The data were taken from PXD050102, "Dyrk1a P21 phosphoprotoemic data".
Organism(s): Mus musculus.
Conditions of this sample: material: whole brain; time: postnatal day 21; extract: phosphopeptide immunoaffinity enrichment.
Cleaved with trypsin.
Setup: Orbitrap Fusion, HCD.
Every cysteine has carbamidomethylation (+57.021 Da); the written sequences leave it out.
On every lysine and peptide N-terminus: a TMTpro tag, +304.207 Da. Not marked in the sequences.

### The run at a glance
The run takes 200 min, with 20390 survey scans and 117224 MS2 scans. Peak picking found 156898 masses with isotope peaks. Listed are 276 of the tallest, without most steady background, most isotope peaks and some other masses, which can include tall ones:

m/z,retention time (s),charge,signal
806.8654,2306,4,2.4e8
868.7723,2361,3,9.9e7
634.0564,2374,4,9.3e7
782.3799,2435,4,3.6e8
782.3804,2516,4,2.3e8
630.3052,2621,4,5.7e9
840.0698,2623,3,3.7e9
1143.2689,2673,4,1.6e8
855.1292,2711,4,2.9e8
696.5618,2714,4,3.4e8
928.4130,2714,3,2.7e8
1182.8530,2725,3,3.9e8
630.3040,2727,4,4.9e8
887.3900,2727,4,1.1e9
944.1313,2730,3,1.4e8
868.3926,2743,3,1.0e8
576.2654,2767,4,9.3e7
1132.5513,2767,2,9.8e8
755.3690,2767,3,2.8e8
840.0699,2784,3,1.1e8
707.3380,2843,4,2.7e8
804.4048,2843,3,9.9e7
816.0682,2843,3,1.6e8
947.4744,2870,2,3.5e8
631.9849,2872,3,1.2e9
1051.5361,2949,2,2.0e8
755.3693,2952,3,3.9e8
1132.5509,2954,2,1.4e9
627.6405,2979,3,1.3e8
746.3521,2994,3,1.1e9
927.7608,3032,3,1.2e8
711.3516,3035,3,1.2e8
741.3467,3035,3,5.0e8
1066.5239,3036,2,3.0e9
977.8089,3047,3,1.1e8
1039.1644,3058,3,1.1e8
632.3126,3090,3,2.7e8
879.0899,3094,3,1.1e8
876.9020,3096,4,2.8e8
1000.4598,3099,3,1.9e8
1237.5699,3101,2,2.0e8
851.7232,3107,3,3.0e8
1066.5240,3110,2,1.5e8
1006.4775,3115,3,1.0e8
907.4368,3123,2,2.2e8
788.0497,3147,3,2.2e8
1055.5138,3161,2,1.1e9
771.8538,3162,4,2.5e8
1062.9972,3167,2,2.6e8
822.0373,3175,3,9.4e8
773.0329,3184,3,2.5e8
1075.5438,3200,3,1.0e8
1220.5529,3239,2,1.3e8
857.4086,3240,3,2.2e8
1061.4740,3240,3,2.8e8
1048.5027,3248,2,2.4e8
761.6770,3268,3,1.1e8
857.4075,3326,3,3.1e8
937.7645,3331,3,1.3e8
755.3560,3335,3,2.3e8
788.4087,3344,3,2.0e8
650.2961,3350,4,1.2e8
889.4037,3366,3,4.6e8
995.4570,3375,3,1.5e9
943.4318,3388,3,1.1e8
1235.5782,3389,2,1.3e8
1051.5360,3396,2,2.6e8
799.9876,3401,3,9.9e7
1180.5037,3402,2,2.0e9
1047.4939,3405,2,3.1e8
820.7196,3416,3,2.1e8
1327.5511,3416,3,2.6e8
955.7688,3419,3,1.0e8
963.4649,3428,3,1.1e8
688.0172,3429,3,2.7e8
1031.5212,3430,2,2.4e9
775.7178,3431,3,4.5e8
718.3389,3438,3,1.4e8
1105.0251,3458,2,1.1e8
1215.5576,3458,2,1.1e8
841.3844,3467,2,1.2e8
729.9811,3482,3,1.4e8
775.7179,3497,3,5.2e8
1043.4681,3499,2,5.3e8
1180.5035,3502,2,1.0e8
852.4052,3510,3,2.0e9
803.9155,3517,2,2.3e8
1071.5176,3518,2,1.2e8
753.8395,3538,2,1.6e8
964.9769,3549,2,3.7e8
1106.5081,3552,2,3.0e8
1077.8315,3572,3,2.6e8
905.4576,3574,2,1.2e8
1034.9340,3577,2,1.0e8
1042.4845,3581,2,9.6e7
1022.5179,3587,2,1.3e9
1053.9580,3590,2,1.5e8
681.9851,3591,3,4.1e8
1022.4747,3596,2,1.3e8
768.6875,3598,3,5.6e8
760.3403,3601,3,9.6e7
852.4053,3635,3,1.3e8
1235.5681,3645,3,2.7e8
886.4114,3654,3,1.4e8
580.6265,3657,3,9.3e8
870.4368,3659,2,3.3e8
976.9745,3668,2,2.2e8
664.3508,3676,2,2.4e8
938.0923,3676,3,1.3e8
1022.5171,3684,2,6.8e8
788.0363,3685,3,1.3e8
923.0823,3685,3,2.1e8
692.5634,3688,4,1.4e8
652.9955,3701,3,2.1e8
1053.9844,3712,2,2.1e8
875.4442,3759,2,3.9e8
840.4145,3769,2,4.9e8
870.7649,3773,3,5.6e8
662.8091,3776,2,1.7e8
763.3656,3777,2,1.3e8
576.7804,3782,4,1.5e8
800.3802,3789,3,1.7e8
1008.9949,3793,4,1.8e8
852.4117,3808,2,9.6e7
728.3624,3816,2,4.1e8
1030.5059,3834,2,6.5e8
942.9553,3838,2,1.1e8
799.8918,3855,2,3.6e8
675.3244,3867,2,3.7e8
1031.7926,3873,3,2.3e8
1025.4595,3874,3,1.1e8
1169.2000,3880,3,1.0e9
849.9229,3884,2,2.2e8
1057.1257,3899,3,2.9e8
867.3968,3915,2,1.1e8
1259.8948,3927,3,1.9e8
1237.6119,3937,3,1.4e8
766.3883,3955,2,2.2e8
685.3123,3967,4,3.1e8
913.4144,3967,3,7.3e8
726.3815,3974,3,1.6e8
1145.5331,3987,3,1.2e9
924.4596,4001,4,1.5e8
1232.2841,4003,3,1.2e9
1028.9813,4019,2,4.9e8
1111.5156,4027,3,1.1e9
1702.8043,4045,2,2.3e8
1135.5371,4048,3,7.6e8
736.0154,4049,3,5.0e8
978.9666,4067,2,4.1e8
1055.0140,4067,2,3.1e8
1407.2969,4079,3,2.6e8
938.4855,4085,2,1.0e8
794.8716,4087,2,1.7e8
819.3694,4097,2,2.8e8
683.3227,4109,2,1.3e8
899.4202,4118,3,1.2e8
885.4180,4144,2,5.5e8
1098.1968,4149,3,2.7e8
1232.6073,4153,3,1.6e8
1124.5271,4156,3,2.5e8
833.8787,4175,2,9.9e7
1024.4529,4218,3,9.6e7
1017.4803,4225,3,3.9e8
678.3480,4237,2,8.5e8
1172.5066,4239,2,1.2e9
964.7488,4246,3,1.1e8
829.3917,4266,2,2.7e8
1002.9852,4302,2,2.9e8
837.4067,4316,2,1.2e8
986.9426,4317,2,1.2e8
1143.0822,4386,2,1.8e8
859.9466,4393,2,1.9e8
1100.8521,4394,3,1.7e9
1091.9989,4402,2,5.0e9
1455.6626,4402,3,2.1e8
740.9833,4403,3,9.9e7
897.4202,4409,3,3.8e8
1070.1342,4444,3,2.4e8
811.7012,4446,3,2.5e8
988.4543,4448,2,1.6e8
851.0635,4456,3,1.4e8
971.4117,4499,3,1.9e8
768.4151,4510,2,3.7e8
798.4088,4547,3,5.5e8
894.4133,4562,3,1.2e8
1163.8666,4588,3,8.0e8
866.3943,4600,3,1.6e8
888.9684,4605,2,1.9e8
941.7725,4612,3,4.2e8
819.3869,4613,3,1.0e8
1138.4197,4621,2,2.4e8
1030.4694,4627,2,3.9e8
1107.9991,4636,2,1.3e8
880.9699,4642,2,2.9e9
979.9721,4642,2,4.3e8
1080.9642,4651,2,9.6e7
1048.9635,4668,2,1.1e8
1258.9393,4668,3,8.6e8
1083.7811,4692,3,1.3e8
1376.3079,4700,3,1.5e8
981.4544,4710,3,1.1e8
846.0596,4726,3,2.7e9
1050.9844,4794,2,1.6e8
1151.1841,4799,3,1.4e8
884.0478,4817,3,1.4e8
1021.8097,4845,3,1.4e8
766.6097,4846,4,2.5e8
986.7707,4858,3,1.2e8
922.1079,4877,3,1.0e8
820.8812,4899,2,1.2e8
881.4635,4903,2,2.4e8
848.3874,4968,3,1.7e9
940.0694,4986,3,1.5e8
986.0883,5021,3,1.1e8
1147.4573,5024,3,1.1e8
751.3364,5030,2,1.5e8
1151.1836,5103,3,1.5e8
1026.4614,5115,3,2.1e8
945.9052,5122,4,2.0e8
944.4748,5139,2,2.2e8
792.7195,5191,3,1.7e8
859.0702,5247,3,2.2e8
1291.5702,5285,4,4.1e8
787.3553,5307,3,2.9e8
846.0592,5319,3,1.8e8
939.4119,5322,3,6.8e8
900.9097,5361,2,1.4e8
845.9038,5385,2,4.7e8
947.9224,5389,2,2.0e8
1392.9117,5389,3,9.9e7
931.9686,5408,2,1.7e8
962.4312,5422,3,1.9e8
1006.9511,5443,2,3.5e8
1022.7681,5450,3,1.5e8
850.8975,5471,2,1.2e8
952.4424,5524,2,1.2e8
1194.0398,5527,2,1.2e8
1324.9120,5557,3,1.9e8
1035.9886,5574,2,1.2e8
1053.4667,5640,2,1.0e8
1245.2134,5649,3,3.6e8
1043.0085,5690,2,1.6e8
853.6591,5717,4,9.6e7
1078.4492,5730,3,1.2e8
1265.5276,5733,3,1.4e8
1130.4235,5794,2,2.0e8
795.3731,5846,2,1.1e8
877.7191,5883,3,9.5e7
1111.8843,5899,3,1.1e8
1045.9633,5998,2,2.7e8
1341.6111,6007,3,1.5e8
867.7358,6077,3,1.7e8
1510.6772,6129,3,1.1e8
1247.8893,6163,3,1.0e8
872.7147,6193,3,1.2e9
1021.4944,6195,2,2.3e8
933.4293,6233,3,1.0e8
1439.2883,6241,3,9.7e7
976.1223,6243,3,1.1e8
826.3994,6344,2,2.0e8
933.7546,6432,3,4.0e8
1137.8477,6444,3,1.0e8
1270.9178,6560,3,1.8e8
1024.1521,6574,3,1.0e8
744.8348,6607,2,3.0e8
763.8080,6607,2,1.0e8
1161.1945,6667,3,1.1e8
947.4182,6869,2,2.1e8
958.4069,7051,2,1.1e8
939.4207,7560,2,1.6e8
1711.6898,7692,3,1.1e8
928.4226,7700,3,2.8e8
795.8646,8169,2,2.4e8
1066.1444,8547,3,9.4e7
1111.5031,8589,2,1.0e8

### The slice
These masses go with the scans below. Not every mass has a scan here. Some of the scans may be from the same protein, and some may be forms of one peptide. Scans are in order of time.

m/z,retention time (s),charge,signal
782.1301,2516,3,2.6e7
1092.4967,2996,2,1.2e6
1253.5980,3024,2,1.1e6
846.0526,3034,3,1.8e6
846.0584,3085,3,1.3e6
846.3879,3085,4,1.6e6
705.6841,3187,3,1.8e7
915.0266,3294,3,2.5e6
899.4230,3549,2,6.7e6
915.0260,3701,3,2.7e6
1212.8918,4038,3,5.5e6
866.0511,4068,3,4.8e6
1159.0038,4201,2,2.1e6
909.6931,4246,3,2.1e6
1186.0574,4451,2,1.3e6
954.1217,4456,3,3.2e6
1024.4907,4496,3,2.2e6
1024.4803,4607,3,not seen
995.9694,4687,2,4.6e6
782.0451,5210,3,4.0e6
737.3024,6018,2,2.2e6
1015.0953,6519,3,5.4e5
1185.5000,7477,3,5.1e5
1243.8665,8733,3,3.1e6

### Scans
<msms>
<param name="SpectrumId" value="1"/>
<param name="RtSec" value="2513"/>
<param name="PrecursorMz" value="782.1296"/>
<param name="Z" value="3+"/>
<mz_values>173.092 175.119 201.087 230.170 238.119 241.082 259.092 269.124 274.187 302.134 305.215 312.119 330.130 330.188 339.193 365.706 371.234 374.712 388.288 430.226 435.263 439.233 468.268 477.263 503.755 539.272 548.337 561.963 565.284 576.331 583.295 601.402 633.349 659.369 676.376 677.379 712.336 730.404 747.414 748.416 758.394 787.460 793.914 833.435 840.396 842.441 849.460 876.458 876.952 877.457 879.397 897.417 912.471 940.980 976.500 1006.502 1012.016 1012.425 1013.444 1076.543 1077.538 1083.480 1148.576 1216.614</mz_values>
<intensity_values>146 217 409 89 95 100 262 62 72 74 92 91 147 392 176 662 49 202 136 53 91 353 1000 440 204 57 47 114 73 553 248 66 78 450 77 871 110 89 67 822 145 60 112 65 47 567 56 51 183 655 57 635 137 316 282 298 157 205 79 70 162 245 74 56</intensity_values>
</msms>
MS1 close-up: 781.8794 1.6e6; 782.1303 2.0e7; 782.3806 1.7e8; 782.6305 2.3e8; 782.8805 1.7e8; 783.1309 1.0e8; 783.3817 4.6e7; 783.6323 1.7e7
Likeliest peptide: SNLEEEARDLKK
Estimated confidence: 0.75
Could also be: anything else 0.25
From: Ankyrin repeat domain-containing protein 26 (Ankrd26, Q811D2), if the peptide is right
Ions assigned: 305.215 = cleaved tag, 730.404 = b4-H2O, 748.416 = b4, 849.460 = a5, 877.457 = b5, 1006.502 = b6, 1077.538 = b7, 1216.614 = b8-NH3

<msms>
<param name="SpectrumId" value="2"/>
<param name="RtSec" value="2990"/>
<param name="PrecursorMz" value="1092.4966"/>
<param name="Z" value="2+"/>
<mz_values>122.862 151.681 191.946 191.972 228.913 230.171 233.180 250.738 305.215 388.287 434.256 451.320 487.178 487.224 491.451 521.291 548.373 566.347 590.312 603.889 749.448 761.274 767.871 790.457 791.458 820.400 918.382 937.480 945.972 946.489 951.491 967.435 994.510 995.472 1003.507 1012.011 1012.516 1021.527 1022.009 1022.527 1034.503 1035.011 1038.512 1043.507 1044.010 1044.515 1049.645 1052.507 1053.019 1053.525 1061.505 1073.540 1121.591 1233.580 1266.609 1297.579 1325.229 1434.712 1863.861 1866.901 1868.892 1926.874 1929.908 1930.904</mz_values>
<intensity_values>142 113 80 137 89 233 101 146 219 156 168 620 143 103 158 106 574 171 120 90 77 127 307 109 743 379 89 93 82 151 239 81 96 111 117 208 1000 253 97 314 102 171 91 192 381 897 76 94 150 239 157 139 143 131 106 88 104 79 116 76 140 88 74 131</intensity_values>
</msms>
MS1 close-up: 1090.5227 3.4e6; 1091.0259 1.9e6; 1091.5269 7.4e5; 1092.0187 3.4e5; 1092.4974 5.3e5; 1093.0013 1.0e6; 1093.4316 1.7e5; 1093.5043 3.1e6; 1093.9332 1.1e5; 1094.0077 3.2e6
Likeliest peptide: ETSES(+79.97)PMCESNPK
Estimated confidence: 0.65
Could also be: ETS(+79.97)ESPMCESNPK 0.20; ET(+79.97)SESPMCESNPK 0.10
The fragments leave the site open.
From: G patch domain-containing protein 8 (Gpatch8, A2A6A1)
Ions assigned, assuming the first: 305.215 = cleaved tag, 434.256 = b1, 451.320 = y1, 548.373 = y2, 749.448 = y4, 820.400 = b5-H3PO4, 918.382 = b5, 1038.512 = y6, 1043.507 = parent-H3PO4++, 1044.010 = parent-H3PO4++ isotope, 1044.515 = parent-H3PO4++ 2nd isotope, 1266.609 = y8

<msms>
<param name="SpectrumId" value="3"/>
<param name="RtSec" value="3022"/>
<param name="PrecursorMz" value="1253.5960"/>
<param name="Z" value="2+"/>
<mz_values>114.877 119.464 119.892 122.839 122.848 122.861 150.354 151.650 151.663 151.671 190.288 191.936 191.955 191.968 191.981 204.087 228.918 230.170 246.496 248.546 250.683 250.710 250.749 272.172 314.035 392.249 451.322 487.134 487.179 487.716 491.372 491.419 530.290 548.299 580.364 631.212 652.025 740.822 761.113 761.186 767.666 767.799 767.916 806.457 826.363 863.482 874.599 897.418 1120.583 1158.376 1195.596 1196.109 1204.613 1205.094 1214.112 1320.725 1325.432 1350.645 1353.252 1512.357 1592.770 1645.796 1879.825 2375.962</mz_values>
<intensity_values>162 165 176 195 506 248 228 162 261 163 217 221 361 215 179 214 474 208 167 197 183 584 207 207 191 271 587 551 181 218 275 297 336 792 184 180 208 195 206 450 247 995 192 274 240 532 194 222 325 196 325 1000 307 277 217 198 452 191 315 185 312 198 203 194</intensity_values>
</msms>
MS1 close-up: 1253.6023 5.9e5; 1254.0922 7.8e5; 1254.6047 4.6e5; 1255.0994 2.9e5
Likeliest peptide: SSS(+79.97)PTAGPSTEGAEGPEEK
Estimated confidence: 0.75
Could also be: SS(+79.97)SPTAGPSTEGAEGPEEK 0.10
The fragments leave the site open.
From: Lysine-specific demethylase 2B (Kdm2b, Q6P1G2)
Ions assigned, assuming the first: 392.249 = b1, 451.322 = y1, 548.299 = b3-H3PO4, 580.364 = y2, 806.457 = y4, 826.363 = b5-H2O, 863.482 = y5, 1120.583 = y8, 1204.613 = parent-H3PO4++, 1645.796 = y14-NH3

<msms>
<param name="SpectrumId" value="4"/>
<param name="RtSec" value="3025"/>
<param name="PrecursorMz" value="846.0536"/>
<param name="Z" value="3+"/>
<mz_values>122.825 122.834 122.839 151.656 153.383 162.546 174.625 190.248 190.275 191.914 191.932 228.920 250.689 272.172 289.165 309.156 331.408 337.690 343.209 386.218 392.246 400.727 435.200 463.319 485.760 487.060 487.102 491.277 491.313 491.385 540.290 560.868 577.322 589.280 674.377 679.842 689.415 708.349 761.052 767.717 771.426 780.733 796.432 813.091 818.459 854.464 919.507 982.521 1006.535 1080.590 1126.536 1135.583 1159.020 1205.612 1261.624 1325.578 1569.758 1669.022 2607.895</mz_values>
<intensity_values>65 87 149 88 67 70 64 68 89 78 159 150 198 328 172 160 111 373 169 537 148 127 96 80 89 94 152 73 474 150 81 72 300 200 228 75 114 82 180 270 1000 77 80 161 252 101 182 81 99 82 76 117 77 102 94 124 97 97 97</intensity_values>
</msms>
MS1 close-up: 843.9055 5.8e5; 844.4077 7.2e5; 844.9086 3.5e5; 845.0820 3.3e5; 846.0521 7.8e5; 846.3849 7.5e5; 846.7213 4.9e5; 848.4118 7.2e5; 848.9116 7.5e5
Likeliest peptide: SVPTETSEGS(+79.97)PGAT(+79.97)PPPHAPR
Estimated confidence: 0.99
From: PR domain zinc finger protein 2 (Prdm2, A2A7B5)
Ions assigned: 272.172 = y2, 289.165 = y5++, 337.690 = y6++, 343.209 = y3, 386.218 = y7++, 392.246 = b1, 463.319 = a2, 491.313 = b2, 540.290 = y11-H3PO4++, 577.322 = y5, 589.280 = y11++, 674.377 = y6, 689.415 = b4, 771.426 = y7, 818.459 = b5, 854.464 = y8-H3PO4, 919.507 = b6, 982.521 = y10-H3PO4, 1006.535 = b7, 1135.583 = b8, 1261.624 = b10-H3PO4

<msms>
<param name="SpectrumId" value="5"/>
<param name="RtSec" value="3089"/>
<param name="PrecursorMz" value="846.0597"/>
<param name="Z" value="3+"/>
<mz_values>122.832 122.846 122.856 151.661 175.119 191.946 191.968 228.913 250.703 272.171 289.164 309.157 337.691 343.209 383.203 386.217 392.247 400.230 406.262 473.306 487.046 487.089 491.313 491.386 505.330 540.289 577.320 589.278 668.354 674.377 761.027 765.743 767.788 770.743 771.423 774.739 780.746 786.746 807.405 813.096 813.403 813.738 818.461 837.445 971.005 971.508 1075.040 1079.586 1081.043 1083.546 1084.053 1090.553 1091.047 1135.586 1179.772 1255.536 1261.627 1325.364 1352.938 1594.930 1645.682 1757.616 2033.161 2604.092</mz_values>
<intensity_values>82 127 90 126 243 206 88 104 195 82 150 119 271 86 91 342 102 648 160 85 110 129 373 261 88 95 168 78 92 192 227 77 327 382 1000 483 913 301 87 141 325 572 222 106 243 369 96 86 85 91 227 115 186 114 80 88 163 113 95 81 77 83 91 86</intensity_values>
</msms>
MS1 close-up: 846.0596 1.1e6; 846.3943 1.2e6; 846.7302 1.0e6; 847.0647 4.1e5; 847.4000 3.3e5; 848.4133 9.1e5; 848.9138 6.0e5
Same precursor as scan 4. Shared peaks include scan 4's y3, y5, y5++, y6, y6++, y7, y7++ and y11++.
Likeliest peptide: SVPTETSEGS(+79.97)PGAT(+79.97)PPPHAPR
Estimated confidence: 0.90
Could also be: SVPTET(+79.97)SEGSPGAT(+79.97)PPPHAPR 0.05
The fragments leave the site open.
From: PR domain zinc finger protein 2 (Prdm2, A2A7B5)
Ions assigned, assuming the first: 175.119 = y1, 272.171 = y2, 289.164 = y5++, 337.691 = y6++, 343.209 = y3, 386.217 = y7++, 392.247 = b1, 473.306 = b2-H2O, 491.313 = b2, 540.289 = y11-H3PO4++, 577.320 = y5, 589.278 = y11++, 674.377 = y6, 771.423 = y7, 813.403 = parent-H3PO4+++, 813.738 = parent-H3PO4+++ isotope, 818.461 = b5, 1079.586 = y11-H3PO4, 1135.586 = b8, 1261.627 = b10-H3PO4

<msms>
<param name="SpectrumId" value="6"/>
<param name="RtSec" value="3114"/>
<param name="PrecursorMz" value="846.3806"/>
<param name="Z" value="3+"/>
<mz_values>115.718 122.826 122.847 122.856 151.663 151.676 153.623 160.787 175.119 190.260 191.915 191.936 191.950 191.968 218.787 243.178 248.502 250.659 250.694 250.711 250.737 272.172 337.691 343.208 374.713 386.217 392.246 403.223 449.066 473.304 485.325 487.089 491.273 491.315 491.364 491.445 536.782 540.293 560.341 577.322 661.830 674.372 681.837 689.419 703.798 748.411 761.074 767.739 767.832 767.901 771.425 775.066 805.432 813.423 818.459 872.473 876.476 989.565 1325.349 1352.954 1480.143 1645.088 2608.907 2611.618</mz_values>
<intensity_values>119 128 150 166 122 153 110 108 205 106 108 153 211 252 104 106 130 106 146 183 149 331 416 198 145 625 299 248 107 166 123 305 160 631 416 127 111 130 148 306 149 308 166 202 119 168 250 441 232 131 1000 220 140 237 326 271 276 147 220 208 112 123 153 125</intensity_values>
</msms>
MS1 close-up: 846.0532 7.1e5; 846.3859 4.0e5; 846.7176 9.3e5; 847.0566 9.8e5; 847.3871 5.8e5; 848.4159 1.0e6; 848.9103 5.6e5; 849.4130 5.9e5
Likeliest peptide: SVPTETS(+79.97)EGS(+79.97)PGATPPPHAPR isolated at M+1
Estimated confidence: 0.40
Could also be: SVPTET(+79.97)SEGS(+79.97)PGATPPPHAPR isolated at M+1 0.30; SVPTET(+79.97)S(+79.97)EGSPGATPPPHAPR isolated at M+1 0.10; SVPTETSEGS(+79.97)PGAT(+79.97)PPPHAPR isolated at M+1 0.10
The fragments leave the site open.
From: PR domain zinc finger protein 2 (Prdm2, A2A7B5)
Ions assigned, assuming the first: 175.119 = y1, 272.172 = y2, 337.691 = y6++, 343.208 = y3, 386.217 = y7++, 392.246 = b1, 473.304 = b2-H2O, 491.315 = b2, 540.293 = y11-H2O++, 577.322 = y5, 674.372 = y6, 689.419 = b4, 771.425 = y7, 818.459 = b5, 872.473 = y8

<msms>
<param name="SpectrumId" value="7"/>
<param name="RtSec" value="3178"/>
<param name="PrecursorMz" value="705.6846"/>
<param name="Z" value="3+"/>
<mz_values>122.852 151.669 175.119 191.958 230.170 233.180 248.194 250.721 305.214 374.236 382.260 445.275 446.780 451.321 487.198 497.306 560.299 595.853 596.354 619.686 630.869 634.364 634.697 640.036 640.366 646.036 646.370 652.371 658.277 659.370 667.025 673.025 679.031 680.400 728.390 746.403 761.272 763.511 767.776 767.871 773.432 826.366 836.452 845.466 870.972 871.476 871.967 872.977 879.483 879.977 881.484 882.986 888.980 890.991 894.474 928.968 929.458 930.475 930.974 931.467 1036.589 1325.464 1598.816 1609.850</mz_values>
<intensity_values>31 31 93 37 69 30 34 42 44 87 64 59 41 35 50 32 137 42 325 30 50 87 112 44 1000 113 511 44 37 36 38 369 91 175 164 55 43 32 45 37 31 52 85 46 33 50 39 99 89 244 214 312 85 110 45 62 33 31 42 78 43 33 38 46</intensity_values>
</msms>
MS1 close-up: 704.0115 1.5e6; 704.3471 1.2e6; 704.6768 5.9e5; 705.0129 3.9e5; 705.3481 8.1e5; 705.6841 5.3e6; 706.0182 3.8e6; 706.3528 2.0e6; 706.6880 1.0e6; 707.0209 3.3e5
Likeliest peptide: S(+79.97)ADVS(+79.97)PTTEGVKR
Estimated confidence: 0.98
From: Tripartite motif-containing protein 2 (Trim2, Q9ESN6)
Ions assigned: 175.119 = y1, 305.214 = cleaved tag, 382.260 = y4++, 445.275 = b2-H3PO4, 446.780 = y5++, 497.306 = y6++, 560.299 = b3-H3PO4, 596.354 = y8++, 630.869 = y9-H3PO4++, 658.277 = b3, 659.370 = b4-H3PO4, 673.025 = parent-H3PO4+++, 680.400 = y10-H3PO4++, 763.511 = y4, 773.432 = y12-H3PO4++, 826.366 = b5-H3PO4

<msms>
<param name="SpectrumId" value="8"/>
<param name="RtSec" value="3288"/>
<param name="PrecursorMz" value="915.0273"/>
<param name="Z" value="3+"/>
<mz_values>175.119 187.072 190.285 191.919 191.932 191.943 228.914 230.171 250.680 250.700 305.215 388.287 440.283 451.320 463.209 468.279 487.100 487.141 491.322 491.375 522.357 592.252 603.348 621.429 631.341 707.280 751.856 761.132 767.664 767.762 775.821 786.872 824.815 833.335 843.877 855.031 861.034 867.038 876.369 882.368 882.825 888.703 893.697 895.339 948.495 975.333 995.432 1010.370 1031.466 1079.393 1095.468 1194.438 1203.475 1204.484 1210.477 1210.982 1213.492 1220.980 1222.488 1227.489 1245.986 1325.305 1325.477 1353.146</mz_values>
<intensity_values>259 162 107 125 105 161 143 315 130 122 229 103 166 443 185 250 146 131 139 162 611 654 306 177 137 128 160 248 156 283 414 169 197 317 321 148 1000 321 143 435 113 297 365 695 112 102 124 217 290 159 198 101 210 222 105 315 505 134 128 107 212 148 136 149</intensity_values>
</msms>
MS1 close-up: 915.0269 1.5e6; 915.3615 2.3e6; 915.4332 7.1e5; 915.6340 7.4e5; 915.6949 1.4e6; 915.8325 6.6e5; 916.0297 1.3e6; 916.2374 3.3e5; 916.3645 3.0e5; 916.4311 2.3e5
Likeliest peptide: YYM(+15.99)SDDISRDS(+79.97)DGMDEQCR
Estimated confidence: 0.95
From: Transcriptional regulator ATRX (Atrx, Q61687)
Ions assigned: 175.119 = y1, 305.215 = cleaved tag, 440.283 = a1, 463.209 = y3, 468.279 = b1, 592.252 = y4, 603.348 = a2, 631.341 = b2, 707.280 = y5, 775.821 = y13-H3PO4++, 824.815 = y13++, 833.335 = y14-H3PO4++, 882.368 = parent-H3PO4+++, 893.697 = parent-CH4SO+++, 895.339 = y7, 1010.370 = y8, 1031.466 = b6-CH4SO, 1079.393 = y9-H3PO4, 1095.468 = b6

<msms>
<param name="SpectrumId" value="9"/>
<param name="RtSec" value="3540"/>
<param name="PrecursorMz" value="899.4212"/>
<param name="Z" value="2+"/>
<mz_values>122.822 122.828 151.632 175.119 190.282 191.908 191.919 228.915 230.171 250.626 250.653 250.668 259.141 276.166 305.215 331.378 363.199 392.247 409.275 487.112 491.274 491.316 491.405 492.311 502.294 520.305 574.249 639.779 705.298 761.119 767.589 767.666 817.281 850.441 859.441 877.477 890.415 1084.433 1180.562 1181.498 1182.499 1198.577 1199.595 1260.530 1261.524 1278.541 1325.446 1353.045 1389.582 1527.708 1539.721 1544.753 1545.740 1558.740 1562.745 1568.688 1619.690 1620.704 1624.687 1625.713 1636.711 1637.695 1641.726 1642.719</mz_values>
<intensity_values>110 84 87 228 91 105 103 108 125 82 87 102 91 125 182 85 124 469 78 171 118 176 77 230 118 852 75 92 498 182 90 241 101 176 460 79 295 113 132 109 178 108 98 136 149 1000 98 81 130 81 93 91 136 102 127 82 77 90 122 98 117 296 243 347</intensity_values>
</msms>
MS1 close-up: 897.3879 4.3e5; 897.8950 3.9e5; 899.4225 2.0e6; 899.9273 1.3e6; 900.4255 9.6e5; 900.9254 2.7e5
Likeliest peptide: SQPPYTDY(+79.97)VSTR
Estimated confidence: 0.99
From: Serine/threonine-protein kinase MAK (Mak, Q04859)
Ions assigned: 175.119 = y1, 259.141 = y2-NH3, 276.166 = y2, 305.215 = cleaved tag, 363.199 = y3, 392.247 = b1, 492.311 = a2, 502.294 = b2-H2O, 520.305 = b2, 574.249 = int. PPYTD, 639.779 = y10++, 705.298 = y5, 817.281 = int. PPYTDY(+79.97), 850.441 = parent-H3PO4++, 877.477 = b5, 890.415 = parent-H2O++, 1084.433 = y8, 1181.498 = y9, 1260.530 = y10-H2O, 1261.524 = y10-NH3, 1278.541 = y10, 1389.582 = y11-NH3

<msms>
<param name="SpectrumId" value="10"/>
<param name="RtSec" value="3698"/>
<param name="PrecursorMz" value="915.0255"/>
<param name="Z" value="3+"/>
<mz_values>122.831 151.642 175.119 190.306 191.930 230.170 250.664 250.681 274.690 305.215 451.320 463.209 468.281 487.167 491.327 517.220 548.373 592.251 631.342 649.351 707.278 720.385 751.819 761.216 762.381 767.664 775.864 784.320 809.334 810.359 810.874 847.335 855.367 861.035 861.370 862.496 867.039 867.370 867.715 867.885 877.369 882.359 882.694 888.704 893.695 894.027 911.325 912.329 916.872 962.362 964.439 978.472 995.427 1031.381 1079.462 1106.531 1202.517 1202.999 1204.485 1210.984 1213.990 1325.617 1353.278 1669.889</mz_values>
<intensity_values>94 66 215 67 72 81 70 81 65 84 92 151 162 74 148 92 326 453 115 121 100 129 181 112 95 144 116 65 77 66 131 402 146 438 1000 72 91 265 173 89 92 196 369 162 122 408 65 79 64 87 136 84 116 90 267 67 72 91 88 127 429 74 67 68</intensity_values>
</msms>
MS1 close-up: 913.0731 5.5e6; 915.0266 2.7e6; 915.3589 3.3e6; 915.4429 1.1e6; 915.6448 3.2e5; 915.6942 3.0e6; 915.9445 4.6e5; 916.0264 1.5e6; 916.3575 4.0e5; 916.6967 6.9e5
Same precursor as scan 8, but 7 min later. A modification may sit on another residue here, which would move the fragments between the two sites. The peaks in common include that scan's b1, b2, y1, y3, y4 and y5.
Likeliest peptide: YYMSDDISRDS(+79.97)DGM(+15.99)DEQCR
Estimated confidence: 0.85
Could also be: YYMSDDIS(+79.97)RDSDGM(+15.99)DEQCR 0.10
The fragments leave the site open.
From: Transcriptional regulator ATRX (Atrx, Q61687)
Ions assigned, assuming the first: 175.119 = y1, 305.215 = cleaved tag, 463.209 = y3, 468.281 = b1, 592.251 = y4, 631.342 = b2, 707.278 = y5, 762.381 = b3, 775.864 = b10++, 847.335 = y7-CH4SO, 867.885 = b12-H3PO4++, 882.359 = parent-H3PO4+++, 882.694 = parent-H3PO4+++ isotope, 893.695 = parent-CH4SO+++, 911.325 = y7, 916.872 = b12++, 962.362 = y8-CH4SO, 964.439 = b5, 1079.462 = b6

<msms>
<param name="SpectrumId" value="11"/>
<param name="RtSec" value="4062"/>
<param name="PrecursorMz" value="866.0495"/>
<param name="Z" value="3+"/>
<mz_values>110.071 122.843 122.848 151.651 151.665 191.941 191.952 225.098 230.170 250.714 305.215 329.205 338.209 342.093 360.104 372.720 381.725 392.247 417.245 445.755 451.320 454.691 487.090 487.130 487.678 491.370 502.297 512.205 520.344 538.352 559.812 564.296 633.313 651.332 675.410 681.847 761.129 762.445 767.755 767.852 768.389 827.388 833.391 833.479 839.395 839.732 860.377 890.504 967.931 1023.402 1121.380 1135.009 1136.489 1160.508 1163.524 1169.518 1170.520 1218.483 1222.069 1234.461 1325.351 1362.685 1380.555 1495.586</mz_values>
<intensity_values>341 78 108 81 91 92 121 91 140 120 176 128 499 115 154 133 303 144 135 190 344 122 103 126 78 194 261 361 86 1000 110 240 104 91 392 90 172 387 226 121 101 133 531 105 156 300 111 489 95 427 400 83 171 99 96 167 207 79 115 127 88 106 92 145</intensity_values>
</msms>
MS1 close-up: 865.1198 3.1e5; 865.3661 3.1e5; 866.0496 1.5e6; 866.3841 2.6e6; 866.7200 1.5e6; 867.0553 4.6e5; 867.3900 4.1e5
Likeliest peptide: SGDS(+79.97)CDDIEDDLGASHSK
Estimated confidence: 0.99
From: Serine/threonine-protein kinase MAK (Mak, Q04859)
Ions assigned: 110.071 = Imm-H, 225.098 = int. SH, 305.215 = cleaved tag, 329.205 = y3-H2O++, 338.209 = y3++, 342.093 = int. EDD-H2O, 360.104 = int. EDD, 372.720 = y4-H2O++, 381.725 = y4++, 392.247 = b1, 417.245 = y5++, 445.755 = y6++, 451.320 = y1, 502.297 = y7++, 520.344 = y2-H2O, 538.352 = y2, 559.812 = y8++, 564.296 = b3, 633.313 = b4-H3PO4, 675.410 = y3, 681.847 = y10++, 762.445 = y4, 833.391 = parent-H3PO4+++, 833.479 = y5, 860.377 = parent-NH3+++, 890.504 = y6, 967.931 = y15-H3PO4++, 1023.402 = b7-H3PO4, 1121.380 = b7, 1136.489 = b8-H3PO4, 1234.461 = b8, 1362.685 = y10, 1380.555 = b10-H3PO4, 1495.586 = b11-H3PO4

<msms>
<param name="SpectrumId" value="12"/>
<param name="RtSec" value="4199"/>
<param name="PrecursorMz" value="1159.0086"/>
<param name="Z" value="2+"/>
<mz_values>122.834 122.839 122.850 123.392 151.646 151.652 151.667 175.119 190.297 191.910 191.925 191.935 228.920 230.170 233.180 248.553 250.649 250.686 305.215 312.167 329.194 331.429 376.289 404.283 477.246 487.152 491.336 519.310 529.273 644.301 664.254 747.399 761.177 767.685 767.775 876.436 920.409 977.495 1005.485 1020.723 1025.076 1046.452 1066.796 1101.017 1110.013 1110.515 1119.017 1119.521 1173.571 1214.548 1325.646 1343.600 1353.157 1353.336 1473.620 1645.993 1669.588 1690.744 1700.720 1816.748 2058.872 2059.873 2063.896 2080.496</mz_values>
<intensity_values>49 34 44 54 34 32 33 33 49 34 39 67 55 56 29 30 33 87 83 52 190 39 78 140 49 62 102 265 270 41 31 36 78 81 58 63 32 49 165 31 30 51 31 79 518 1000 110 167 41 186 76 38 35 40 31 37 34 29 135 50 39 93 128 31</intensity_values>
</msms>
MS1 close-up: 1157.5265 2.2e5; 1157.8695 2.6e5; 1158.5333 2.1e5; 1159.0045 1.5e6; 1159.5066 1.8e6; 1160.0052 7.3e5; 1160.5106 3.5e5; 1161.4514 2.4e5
Likeliest peptide: VDGGGGEEPAGS(+79.97)FEDAEGPR
Estimated confidence: 0.99
From: Potassium/sodium hyperpolarization-activated cyclic nucleotide-gated channel 1 (Hcn1, O88704)
Ions assigned: 175.119 = y1, 305.215 = cleaved tag, 312.167 = y3-NH3, 329.194 = y3, 376.289 = a1, 404.283 = b1, 519.310 = b2, 529.273 = y5, 644.301 = y6, 747.399 = b6, 876.436 = b7, 920.409 = y8, 1005.485 = b8, 1046.452 = y10-H3PO4, 1110.013 = parent-H3PO4++, 1110.515 = parent-H3PO4++ isotope, 1173.571 = b10, 1214.548 = y12-H3PO4, 1343.600 = y13-H3PO4, 1690.744 = b15-H3PO4, 1700.720 = y18-H3PO4

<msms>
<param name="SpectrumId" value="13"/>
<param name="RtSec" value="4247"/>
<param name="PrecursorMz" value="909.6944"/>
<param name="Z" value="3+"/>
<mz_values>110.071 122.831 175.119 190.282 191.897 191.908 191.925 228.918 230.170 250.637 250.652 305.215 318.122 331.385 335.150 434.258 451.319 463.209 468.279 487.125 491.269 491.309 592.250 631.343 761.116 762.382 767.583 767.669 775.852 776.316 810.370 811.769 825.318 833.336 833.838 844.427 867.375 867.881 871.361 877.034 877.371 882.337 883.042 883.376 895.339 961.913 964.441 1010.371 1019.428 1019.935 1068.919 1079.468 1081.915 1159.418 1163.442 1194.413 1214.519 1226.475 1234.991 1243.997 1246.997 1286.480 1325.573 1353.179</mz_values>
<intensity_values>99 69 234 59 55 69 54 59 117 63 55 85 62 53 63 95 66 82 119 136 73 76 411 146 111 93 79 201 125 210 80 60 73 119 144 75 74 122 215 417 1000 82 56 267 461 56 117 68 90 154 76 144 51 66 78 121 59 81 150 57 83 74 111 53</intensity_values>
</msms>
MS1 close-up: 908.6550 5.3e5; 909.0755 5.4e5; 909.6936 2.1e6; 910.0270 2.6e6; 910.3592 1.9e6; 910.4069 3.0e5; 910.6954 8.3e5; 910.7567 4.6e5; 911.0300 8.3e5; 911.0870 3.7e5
Compared with scan 10, this peptide measures about 15.99 Da lighter. Recurring here: that scan's b2, b3, b5, b6, b10++, y1, y3 and y4. Shifted by that mass: that scan's y7 to 895.339.
Likeliest peptide: YYMSDDISRDS(+79.97)DGMDEQCR
Estimated confidence: 0.95
From: Transcriptional regulator ATRX (Atrx, Q61687)
Ions assigned: 175.119 = y1, 305.215 = cleaved tag, 318.122 = y2-NH3, 335.150 = y2, 463.209 = y3, 468.279 = b1, 592.250 = y4, 631.343 = b2, 762.382 = b3, 775.852 = b10++, 810.370 = b11-H3PO4++, 833.336 = y14-H3PO4++, 833.838 = y14-H3PO4++ isotope, 867.881 = b12-H3PO4++, 877.034 = parent-H3PO4+++, 877.371 = parent-H3PO4+++ isotope, 895.339 = y7, 961.913 = b14-H3PO4++, 964.441 = b5, 1010.371 = y8, 1019.428 = b15-H3PO4++, 1019.935 = b15-H3PO4++ isotope, 1079.468 = b6, 1194.413 = y10-H3PO4

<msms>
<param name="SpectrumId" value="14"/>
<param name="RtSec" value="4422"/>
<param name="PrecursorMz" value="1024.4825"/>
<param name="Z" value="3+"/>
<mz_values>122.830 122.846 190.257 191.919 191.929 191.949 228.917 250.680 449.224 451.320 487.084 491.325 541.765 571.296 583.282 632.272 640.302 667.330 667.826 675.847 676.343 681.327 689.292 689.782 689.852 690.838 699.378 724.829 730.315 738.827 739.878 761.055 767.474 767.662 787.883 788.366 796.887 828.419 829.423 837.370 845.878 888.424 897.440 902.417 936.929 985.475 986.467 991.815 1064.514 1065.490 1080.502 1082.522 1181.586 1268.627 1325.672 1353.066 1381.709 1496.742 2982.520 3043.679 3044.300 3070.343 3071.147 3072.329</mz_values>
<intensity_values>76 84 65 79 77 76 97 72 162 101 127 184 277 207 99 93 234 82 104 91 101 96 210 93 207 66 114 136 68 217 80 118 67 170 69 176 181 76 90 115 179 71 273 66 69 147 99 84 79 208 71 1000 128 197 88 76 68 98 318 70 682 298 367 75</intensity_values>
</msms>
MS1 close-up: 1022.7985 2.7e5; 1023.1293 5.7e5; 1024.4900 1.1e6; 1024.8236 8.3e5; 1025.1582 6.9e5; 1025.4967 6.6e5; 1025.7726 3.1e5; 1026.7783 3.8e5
Likeliest peptide: AAHDES(+79.97)PGNNVVDISVPPTTDGQRPN
Estimated confidence: 0.99
From: Ras-related protein Rab-11B (Rab11b, P46638)
Ions assigned: 449.224 = b6-H3PO4++, 541.765 = y10++, 571.296 = y5, 583.282 = b9-H3PO4++, 632.272 = b9++, 640.302 = b10-H3PO4++, 689.292 = b10++, 699.378 = b4, 730.315 = b11-NH3++, 738.827 = b11++, 788.366 = b12++, 796.887 = b13-H3PO4++, 828.419 = b5, 837.370 = b13-NH3++, 845.878 = b13++, 888.424 = y8, 897.440 = b6-H3PO4, 902.417 = b14++, 936.929 = b15-H2O++, 985.475 = y9, 986.467 = b16-H2O++, 1064.514 = y10-H2O, 1065.490 = y10-NH3, 1082.522 = y10, 1181.586 = y11, 1268.627 = y12, 1381.709 = y13, 1496.742 = y14

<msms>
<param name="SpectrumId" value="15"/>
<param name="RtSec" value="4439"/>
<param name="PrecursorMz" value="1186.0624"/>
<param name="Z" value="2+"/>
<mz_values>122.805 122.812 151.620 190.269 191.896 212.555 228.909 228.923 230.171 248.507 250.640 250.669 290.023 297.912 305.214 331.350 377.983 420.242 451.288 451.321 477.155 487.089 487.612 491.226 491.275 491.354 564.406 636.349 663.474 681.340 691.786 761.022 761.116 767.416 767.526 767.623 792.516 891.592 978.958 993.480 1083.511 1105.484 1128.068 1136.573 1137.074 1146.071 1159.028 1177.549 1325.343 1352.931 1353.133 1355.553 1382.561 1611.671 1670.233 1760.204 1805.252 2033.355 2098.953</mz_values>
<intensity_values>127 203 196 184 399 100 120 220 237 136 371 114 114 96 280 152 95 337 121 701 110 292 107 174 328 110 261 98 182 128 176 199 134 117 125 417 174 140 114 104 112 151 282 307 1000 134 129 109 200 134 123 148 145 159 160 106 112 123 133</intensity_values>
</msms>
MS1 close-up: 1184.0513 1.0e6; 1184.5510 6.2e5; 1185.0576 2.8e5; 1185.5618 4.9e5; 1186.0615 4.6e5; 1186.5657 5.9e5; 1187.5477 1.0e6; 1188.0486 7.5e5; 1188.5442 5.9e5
Likeliest peptide: DSSSS(+79.97)GSGSDNDVEVIK
Estimated confidence: 0.60
Could also be: DSSSSGS(+79.97)GSDNDVEVIK 0.10; DSSSSGSGS(+79.97)DNDVEVIK 0.10; anything else 0.20
The fragments leave the site open.
From: Transcriptional regulator ATRX (Atrx, Q61687), if the peptide is right
Ions assigned, assuming the first: 305.214 = cleaved tag, 420.242 = b1, 451.321 = y1, 564.406 = y2, 663.474 = y3, 681.340 = b4, 792.516 = y4, 891.592 = y5, 1137.074 = parent-H3PO4++, 1177.549 = parent-NH3++, 1382.561 = b12-H3PO4

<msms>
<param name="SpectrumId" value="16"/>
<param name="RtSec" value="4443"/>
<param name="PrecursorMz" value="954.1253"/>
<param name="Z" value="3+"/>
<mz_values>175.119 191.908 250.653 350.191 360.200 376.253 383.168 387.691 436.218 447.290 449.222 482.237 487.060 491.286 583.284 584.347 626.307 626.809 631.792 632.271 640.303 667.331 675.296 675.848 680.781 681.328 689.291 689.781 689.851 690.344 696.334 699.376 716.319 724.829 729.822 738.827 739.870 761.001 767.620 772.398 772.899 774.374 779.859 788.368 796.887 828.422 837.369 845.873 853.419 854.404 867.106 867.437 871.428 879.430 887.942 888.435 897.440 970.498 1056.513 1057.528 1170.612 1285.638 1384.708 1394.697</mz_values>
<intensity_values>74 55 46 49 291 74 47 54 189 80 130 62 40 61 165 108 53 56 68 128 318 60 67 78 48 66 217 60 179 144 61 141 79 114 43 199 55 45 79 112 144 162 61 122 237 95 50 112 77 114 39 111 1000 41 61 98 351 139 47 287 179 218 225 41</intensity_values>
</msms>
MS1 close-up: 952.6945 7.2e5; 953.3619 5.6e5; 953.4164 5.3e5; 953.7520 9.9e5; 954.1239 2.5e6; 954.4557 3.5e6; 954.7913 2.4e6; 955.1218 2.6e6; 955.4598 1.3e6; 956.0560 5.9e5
Relative to scan 14, the neutral mass is about 211.07 Da lighter. The peaks in common include that scan's b4, b5, b9++, b10++, b11++, b12++ and b13++. Moved by the same mass, divided by the ion's charge: that scan's y10++ to 436.218 (y8++ here), y11 to 970.498 (y9 here), y13 to 1170.612 (y11 here).
Likeliest peptide: AAHDES(+79.97)PGNNVVDISVPPTTDGQR
Estimated confidence: 0.99
From: Ras-related protein Rab-11B (Rab11b, P46638)
Ions assigned: 175.119 = y1, 350.191 = b4++, 360.200 = y3, 376.253 = b1, 383.168 = int. PGNN, 387.691 = y7++, 436.218 = y8++, 447.290 = b2, 449.222 = b6-H3PO4++, 482.237 = int. PGNNV, 583.284 = b9-H3PO4++, 584.347 = b3, 632.271 = b9++, 640.303 = b10-H3PO4++, 680.781 = b10-NH3++, 689.291 = b10++, 699.376 = b4, 729.822 = b11-H2O++, 738.827 = b11++, 774.374 = y7, 788.368 = b12++, 796.887 = b13-H3PO4++, 828.422 = b5, 845.873 = b13++, 853.419 = y8-H2O, 854.404 = y8-NH3, 871.428 = y8, 897.440 = b6-H3PO4, 970.498 = y9, 1057.528 = y10, 1170.612 = y11, 1285.638 = y12, 1384.708 = y13

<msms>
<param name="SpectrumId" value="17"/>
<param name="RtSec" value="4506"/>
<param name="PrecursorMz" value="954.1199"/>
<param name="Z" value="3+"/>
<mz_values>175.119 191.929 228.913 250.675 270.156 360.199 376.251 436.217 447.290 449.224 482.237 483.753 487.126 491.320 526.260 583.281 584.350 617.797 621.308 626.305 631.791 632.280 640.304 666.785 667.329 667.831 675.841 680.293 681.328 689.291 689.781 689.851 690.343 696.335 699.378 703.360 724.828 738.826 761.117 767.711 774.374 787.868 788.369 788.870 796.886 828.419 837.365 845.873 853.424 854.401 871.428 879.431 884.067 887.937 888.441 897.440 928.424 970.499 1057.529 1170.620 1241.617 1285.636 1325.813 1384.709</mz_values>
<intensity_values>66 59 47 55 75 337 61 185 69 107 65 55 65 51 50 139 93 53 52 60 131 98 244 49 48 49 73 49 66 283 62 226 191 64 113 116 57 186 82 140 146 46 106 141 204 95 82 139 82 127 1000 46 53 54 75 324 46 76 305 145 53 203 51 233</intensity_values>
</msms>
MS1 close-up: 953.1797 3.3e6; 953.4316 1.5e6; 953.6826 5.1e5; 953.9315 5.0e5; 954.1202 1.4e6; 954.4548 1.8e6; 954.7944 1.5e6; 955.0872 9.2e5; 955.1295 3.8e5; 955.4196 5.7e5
The same precursor as scan 16. Recurring here: scan 16's y7, y8, y8++, y9, y10, y11, y12 and y13.
Likeliest peptide: AAHDES(+79.97)PGNNVVDISVPPTTDGQR
Estimated confidence: 0.99
From: Ras-related protein Rab-11B (Rab11b, P46638)
Ions assigned: 175.119 = y1, 360.199 = y3, 376.251 = b1, 436.217 = y8++, 447.290 = b2, 449.224 = b6-H3PO4++, 482.237 = int. PGNNV, 526.260 = b8-H3PO4++, 583.281 = b9-H3PO4++, 584.350 = b3, 640.304 = b10-H3PO4++, 680.293 = b10-H2O++, 689.291 = b10++, 699.378 = b4, 738.826 = b11++, 774.374 = y7, 788.369 = b12++, 788.870 = b12++ isotope, 796.886 = b13-H3PO4++, 828.419 = b5, 837.365 = b13-NH3++, 845.873 = b13++, 853.424 = y8-H2O, 854.401 = y8-NH3, 871.428 = y8, 897.440 = b6-H3PO4, 970.499 = y9, 1057.529 = y10, 1170.620 = y11, 1285.636 = y12, 1384.709 = y13

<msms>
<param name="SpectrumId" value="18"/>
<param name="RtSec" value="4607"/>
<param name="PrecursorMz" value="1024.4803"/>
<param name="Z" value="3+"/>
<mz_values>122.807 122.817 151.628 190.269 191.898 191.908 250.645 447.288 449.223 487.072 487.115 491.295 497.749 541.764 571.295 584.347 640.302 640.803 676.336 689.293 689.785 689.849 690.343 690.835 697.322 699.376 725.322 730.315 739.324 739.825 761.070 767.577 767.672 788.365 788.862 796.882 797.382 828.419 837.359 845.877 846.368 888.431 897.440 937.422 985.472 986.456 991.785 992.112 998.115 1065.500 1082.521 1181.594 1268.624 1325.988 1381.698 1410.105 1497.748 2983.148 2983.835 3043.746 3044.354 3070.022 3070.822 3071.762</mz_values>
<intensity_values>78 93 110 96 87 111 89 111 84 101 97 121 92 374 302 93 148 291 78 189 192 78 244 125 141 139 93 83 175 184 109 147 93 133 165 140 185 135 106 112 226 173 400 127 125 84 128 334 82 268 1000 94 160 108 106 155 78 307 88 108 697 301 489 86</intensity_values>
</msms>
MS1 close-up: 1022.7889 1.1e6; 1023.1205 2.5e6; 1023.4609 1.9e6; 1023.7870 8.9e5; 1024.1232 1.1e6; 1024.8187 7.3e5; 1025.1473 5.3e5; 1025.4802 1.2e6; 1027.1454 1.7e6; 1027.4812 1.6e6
Same precursor as scan 14, but 3 min later. Recurring here: scan 14's b13++, y5, y9, y10, y10++, y11, y12 and y13.
Likeliest peptide: AAHDES(+79.97)PGNNVVDISVPPTTDGQRPN
Estimated confidence: 0.99
From: Ras-related protein Rab-11B (Rab11b, P46638)
Ions assigned: 447.288 = b2, 449.223 = b6-H3PO4++, 497.749 = b7-H3PO4++, 541.764 = y10++, 571.295 = y5, 584.347 = b3, 640.302 = b10-H3PO4++, 689.293 = b10++, 699.376 = b4, 730.315 = b11-NH3++, 788.365 = b12++, 788.862 = b12++ isotope, 796.882 = b13-H3PO4++, 797.382 = b13-H3PO4++ isotope, 828.419 = b5, 837.359 = b13-NH3++, 845.877 = b13++, 897.440 = b6-H3PO4, 937.422 = b15-NH3++, 985.472 = y9, 986.456 = b16-H2O++, 1065.500 = y10-NH3, 1082.521 = y10, 1181.594 = y11, 1268.624 = y12, 1381.698 = y13

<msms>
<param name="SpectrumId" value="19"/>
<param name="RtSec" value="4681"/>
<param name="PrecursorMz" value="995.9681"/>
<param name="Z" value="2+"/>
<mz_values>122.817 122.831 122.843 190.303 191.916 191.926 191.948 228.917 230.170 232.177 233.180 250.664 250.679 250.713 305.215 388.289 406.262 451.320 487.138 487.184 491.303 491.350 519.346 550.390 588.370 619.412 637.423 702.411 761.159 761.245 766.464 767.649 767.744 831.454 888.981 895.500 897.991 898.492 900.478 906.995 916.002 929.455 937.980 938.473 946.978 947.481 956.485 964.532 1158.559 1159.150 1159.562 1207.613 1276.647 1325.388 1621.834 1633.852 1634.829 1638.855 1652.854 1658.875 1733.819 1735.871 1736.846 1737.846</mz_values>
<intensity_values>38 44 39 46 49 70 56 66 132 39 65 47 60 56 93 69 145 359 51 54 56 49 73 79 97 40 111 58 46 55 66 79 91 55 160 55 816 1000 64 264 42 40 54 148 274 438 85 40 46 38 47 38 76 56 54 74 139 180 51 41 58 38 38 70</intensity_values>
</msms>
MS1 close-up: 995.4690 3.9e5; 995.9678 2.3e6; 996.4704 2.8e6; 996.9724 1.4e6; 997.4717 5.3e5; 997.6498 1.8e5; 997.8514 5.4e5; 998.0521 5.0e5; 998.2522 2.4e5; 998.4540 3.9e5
Likeliest peptide: TLS(+79.97)NES(+79.97)EESVK
Estimated confidence: 0.99
From: Lysine-specific demethylase 2B (Kdm2b, Q6P1G2)
Ions assigned: 305.215 = cleaved tag, 406.262 = b1, 451.320 = y1, 491.350 = a2, 519.346 = b2, 550.390 = y2, 588.370 = b3-H3PO4, 619.412 = y3-H2O, 637.423 = y3, 702.411 = b4-H3PO4, 766.464 = y4, 831.454 = b5-H3PO4, 895.500 = y5, 946.978 = parent-H3PO4++, 947.481 = parent-H3PO4++ isotope, 964.532 = y6-H3PO4, 1207.613 = y8-H3PO4

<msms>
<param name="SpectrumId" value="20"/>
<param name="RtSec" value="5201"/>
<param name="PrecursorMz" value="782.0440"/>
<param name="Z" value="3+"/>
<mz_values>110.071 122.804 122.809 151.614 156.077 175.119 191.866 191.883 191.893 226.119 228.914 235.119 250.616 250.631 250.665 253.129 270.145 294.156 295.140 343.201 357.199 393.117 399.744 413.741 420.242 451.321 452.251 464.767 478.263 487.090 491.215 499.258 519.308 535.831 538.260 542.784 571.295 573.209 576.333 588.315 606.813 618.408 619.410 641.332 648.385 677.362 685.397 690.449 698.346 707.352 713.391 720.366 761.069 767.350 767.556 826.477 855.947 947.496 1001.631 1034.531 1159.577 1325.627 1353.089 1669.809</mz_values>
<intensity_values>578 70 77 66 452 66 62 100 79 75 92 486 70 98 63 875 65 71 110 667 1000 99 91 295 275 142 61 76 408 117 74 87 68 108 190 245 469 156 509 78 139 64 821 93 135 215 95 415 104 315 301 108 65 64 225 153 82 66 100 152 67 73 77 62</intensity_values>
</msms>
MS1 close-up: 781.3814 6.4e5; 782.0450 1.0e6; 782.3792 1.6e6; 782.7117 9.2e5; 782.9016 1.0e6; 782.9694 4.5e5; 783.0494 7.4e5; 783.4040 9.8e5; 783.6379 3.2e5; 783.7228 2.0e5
Likeliest peptide: DVGHFSGT(+79.97)ADQT(+79.97)GKR
Estimated confidence: 0.70
Could also be: DVGHFS(+79.97)GTADQT(+79.97)GKR 0.25
The fragments leave the site open.
From: Ankyrin repeat domain-containing protein 26 (Ankrd26, Q811D2)
Ions assigned, assuming the first: 110.071 = Imm-H, 175.119 = y1, 294.156 = int. VGH, 357.199 = b4++, 420.242 = b1, 519.308 = b2, 571.295 = y7-H2O++, 576.333 = b3, 685.397 = a4, 713.391 = b4, 947.496 = b6, 1159.577 = y7

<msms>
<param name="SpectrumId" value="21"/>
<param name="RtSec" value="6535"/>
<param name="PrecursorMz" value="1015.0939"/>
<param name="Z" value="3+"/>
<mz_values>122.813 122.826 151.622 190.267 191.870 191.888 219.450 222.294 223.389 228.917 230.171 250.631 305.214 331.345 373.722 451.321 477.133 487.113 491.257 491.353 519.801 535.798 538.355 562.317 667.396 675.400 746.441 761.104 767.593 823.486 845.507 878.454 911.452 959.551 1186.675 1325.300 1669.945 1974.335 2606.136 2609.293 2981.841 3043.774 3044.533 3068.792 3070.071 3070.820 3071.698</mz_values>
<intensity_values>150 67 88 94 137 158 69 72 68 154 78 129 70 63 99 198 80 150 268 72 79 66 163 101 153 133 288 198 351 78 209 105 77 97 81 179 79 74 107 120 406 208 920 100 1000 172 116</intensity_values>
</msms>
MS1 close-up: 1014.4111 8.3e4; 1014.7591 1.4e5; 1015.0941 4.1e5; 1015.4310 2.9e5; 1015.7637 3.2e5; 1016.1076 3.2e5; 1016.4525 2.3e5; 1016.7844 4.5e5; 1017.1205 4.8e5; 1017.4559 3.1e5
Likeliest peptide: EQLAVNQVNS(+79.97)ESDS(+79.97)DS(+79.97)EESK
Estimated confidence: 0.25
Could also be: EQLAVNQVNSES(+79.97)DS(+79.97)DS(+79.97)EESK 0.25; EQLAVNQVNS(+79.97)ES(+79.97)DSDS(+79.97)EESK 0.20; EQLAVNQVNS(+79.97)ES(+79.97)DS(+79.97)DSEESK 0.15
The fragments leave the site open.
From: Transcriptional regulator ATRX (Atrx, Q61687)
Ions assigned, assuming the first: 305.214 = cleaved tag, 451.321 = y1, 538.355 = y2, 562.317 = b2, 667.396 = y3, 675.400 = b3, 746.441 = b4, 845.507 = b5, 959.551 = b6, 1186.675 = b8

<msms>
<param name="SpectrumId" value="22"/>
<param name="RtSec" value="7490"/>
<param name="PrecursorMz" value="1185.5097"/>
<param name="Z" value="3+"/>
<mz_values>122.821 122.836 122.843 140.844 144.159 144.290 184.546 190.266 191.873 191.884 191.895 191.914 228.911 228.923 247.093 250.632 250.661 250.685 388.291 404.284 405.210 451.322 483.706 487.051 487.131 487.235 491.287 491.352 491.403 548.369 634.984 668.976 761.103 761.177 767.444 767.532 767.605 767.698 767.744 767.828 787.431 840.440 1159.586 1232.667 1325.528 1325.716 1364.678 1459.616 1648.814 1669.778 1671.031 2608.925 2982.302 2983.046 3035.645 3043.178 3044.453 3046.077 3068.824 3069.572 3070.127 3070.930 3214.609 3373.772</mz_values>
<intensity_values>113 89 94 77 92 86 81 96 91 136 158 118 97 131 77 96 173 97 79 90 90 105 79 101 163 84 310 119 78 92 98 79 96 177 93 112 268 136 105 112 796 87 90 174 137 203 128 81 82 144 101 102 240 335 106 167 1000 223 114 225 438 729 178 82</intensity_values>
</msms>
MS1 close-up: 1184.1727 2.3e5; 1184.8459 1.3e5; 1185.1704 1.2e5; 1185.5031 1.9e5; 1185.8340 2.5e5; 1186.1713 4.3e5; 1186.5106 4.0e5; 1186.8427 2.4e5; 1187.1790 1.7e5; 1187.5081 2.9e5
Likeliest peptide: no peptide assigned

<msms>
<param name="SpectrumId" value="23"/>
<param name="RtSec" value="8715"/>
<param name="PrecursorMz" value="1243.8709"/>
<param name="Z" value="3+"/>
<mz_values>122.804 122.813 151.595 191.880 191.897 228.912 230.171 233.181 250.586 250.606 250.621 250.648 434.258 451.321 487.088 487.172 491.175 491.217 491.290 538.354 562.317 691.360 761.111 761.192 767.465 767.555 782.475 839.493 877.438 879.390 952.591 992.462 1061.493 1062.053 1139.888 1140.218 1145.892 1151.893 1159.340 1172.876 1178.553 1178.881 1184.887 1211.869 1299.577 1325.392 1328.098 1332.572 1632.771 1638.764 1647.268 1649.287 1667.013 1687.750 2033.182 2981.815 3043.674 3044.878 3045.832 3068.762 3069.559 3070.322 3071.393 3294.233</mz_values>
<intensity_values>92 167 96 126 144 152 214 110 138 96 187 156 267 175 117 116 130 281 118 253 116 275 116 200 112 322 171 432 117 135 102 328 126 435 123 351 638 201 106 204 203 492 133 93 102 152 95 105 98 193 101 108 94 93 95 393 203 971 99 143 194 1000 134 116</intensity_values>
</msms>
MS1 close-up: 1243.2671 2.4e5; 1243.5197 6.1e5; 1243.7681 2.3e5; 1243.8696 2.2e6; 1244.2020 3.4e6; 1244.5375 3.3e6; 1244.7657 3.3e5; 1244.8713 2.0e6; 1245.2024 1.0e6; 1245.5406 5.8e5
Likeliest peptide: EQEWDS(+79.97)S(+79.97)S(+79.97)DGTERLPEEEEIGPFSK
Estimated confidence: 0.40
Could also be: EQEWDS(+79.97)SS(+79.97)DGT(+79.97)ERLPEEEEIGPFSK 0.20; EQEWDS(+79.97)S(+79.97)SDGT(+79.97)ERLPEEEEIGPFSK 0.15; EQEWDSS(+79.97)S(+79.97)DGT(+79.97)ERLPEEEEIGPFSK 0.10; anything else 0.15
The fragments leave the site open.
From: Transcriptional regulator ATRX (Atrx, Q61687)
Ions assigned, assuming the first: 434.258 = b1, 451.321 = y1, 538.354 = y2, 562.317 = b2, 691.360 = b3, 782.475 = y4, 839.493 = y5, 877.438 = b4, 992.462 = b5, 1061.493 = b6-H3PO4, 3070.322 = y23-H3PO4

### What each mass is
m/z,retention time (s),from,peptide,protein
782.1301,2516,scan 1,SNLEEEARDLKK (uncertain),"Ankrd26, if the peptide is right"
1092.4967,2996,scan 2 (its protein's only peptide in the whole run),ETSES(+79.97)PMCESNPK (site uncertain),Gpatch8 (rests on one peptide)
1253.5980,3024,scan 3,SSS(+79.97)PTAGPSTEGAEGPEEK (site uncertain),Kdm2b
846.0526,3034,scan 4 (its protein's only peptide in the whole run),SVPTETSEGS(+79.97)PGAT(+79.97)PPPHAPR,Prdm2 (rests on one peptide)
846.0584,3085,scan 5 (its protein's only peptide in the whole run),SVPTETSEGS(+79.97)PGAT(+79.97)PPPHAPR (site uncertain),Prdm2 (rests on one peptide)
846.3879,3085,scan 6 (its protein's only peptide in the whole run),SVPTETS(+79.97)EGS(+79.97)PGATPPPHAPR isolated at M+1 (site uncertain),Prdm2 (rests on one peptide)
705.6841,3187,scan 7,S(+79.97)ADVS(+79.97)PTTEGVKR,Trim2
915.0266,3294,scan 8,YYM(+15.99)SDDISRDS(+79.97)DGMDEQCR,Atrx
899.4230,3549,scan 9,SQPPYTDY(+79.97)VSTR,Mak
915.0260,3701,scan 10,YYMSDDISRDS(+79.97)DGM(+15.99)DEQCR (site uncertain),Atrx
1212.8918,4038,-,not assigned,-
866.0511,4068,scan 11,SGDS(+79.97)CDDIEDDLGASHSK,Mak
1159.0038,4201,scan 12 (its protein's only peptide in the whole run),VDGGGGEEPAGS(+79.97)FEDAEGPR,Hcn1 (rests on one peptide)
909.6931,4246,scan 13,YYMSDDISRDS(+79.97)DGMDEQCR,Atrx
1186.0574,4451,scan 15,DSSSS(+79.97)GSGSDNDVEVIK (uncertain),"Atrx, if the peptide is right"
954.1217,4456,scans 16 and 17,AAHDES(+79.97)PGNNVVDISVPPTTDGQR,Rab11b
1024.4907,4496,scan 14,AAHDES(+79.97)PGNNVVDISVPPTTDGQRPN,Rab11b
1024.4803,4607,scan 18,AAHDES(+79.97)PGNNVVDISVPPTTDGQRPN,Rab11b
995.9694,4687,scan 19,TLS(+79.97)NES(+79.97)EESVK,Kdm2b
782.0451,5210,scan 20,DVGHFSGT(+79.97)ADQT(+79.97)GKR (site uncertain),Ankrd26
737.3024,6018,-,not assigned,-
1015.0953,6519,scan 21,EQLAVNQVNS(+79.97)ESDS(+79.97)DS(+79.97)EESK (site uncertain),Atrx
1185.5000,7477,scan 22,not assigned,-
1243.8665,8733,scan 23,EQEWDS(+79.97)S(+79.97)S(+79.97)DGTERLPEEEEIGPFSK (site uncertain),Atrx

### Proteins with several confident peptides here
- Scans 3 and 19: 2 peptides of Lysine-specific demethylase 2B (Kdm2b, Q6P1G2). These scans cover residues 445-455 and 885-903 of its 1309 residues.
- Scans 8, 10, 13, 21 and 23: 3 peptides of Transcriptional regulator ATRX (Atrx, Q61687). These scans cover residues 202-220, 986-1010 and 1300-1319 of its 2476 residues. Scan 15 may belong here too.
- Scans 9 and 11: 2 peptides of Serine/threonine-protein kinase MAK (Mak, Q04859). These scans cover residues 152-163 and 403-420 of its 622 residues.
- Scans 14, 16, 17 and 18: 2 peptides of Ras-related protein Rab-11B (Rab11b, P46638). These scans cover residues 185-210 of its 218 residues.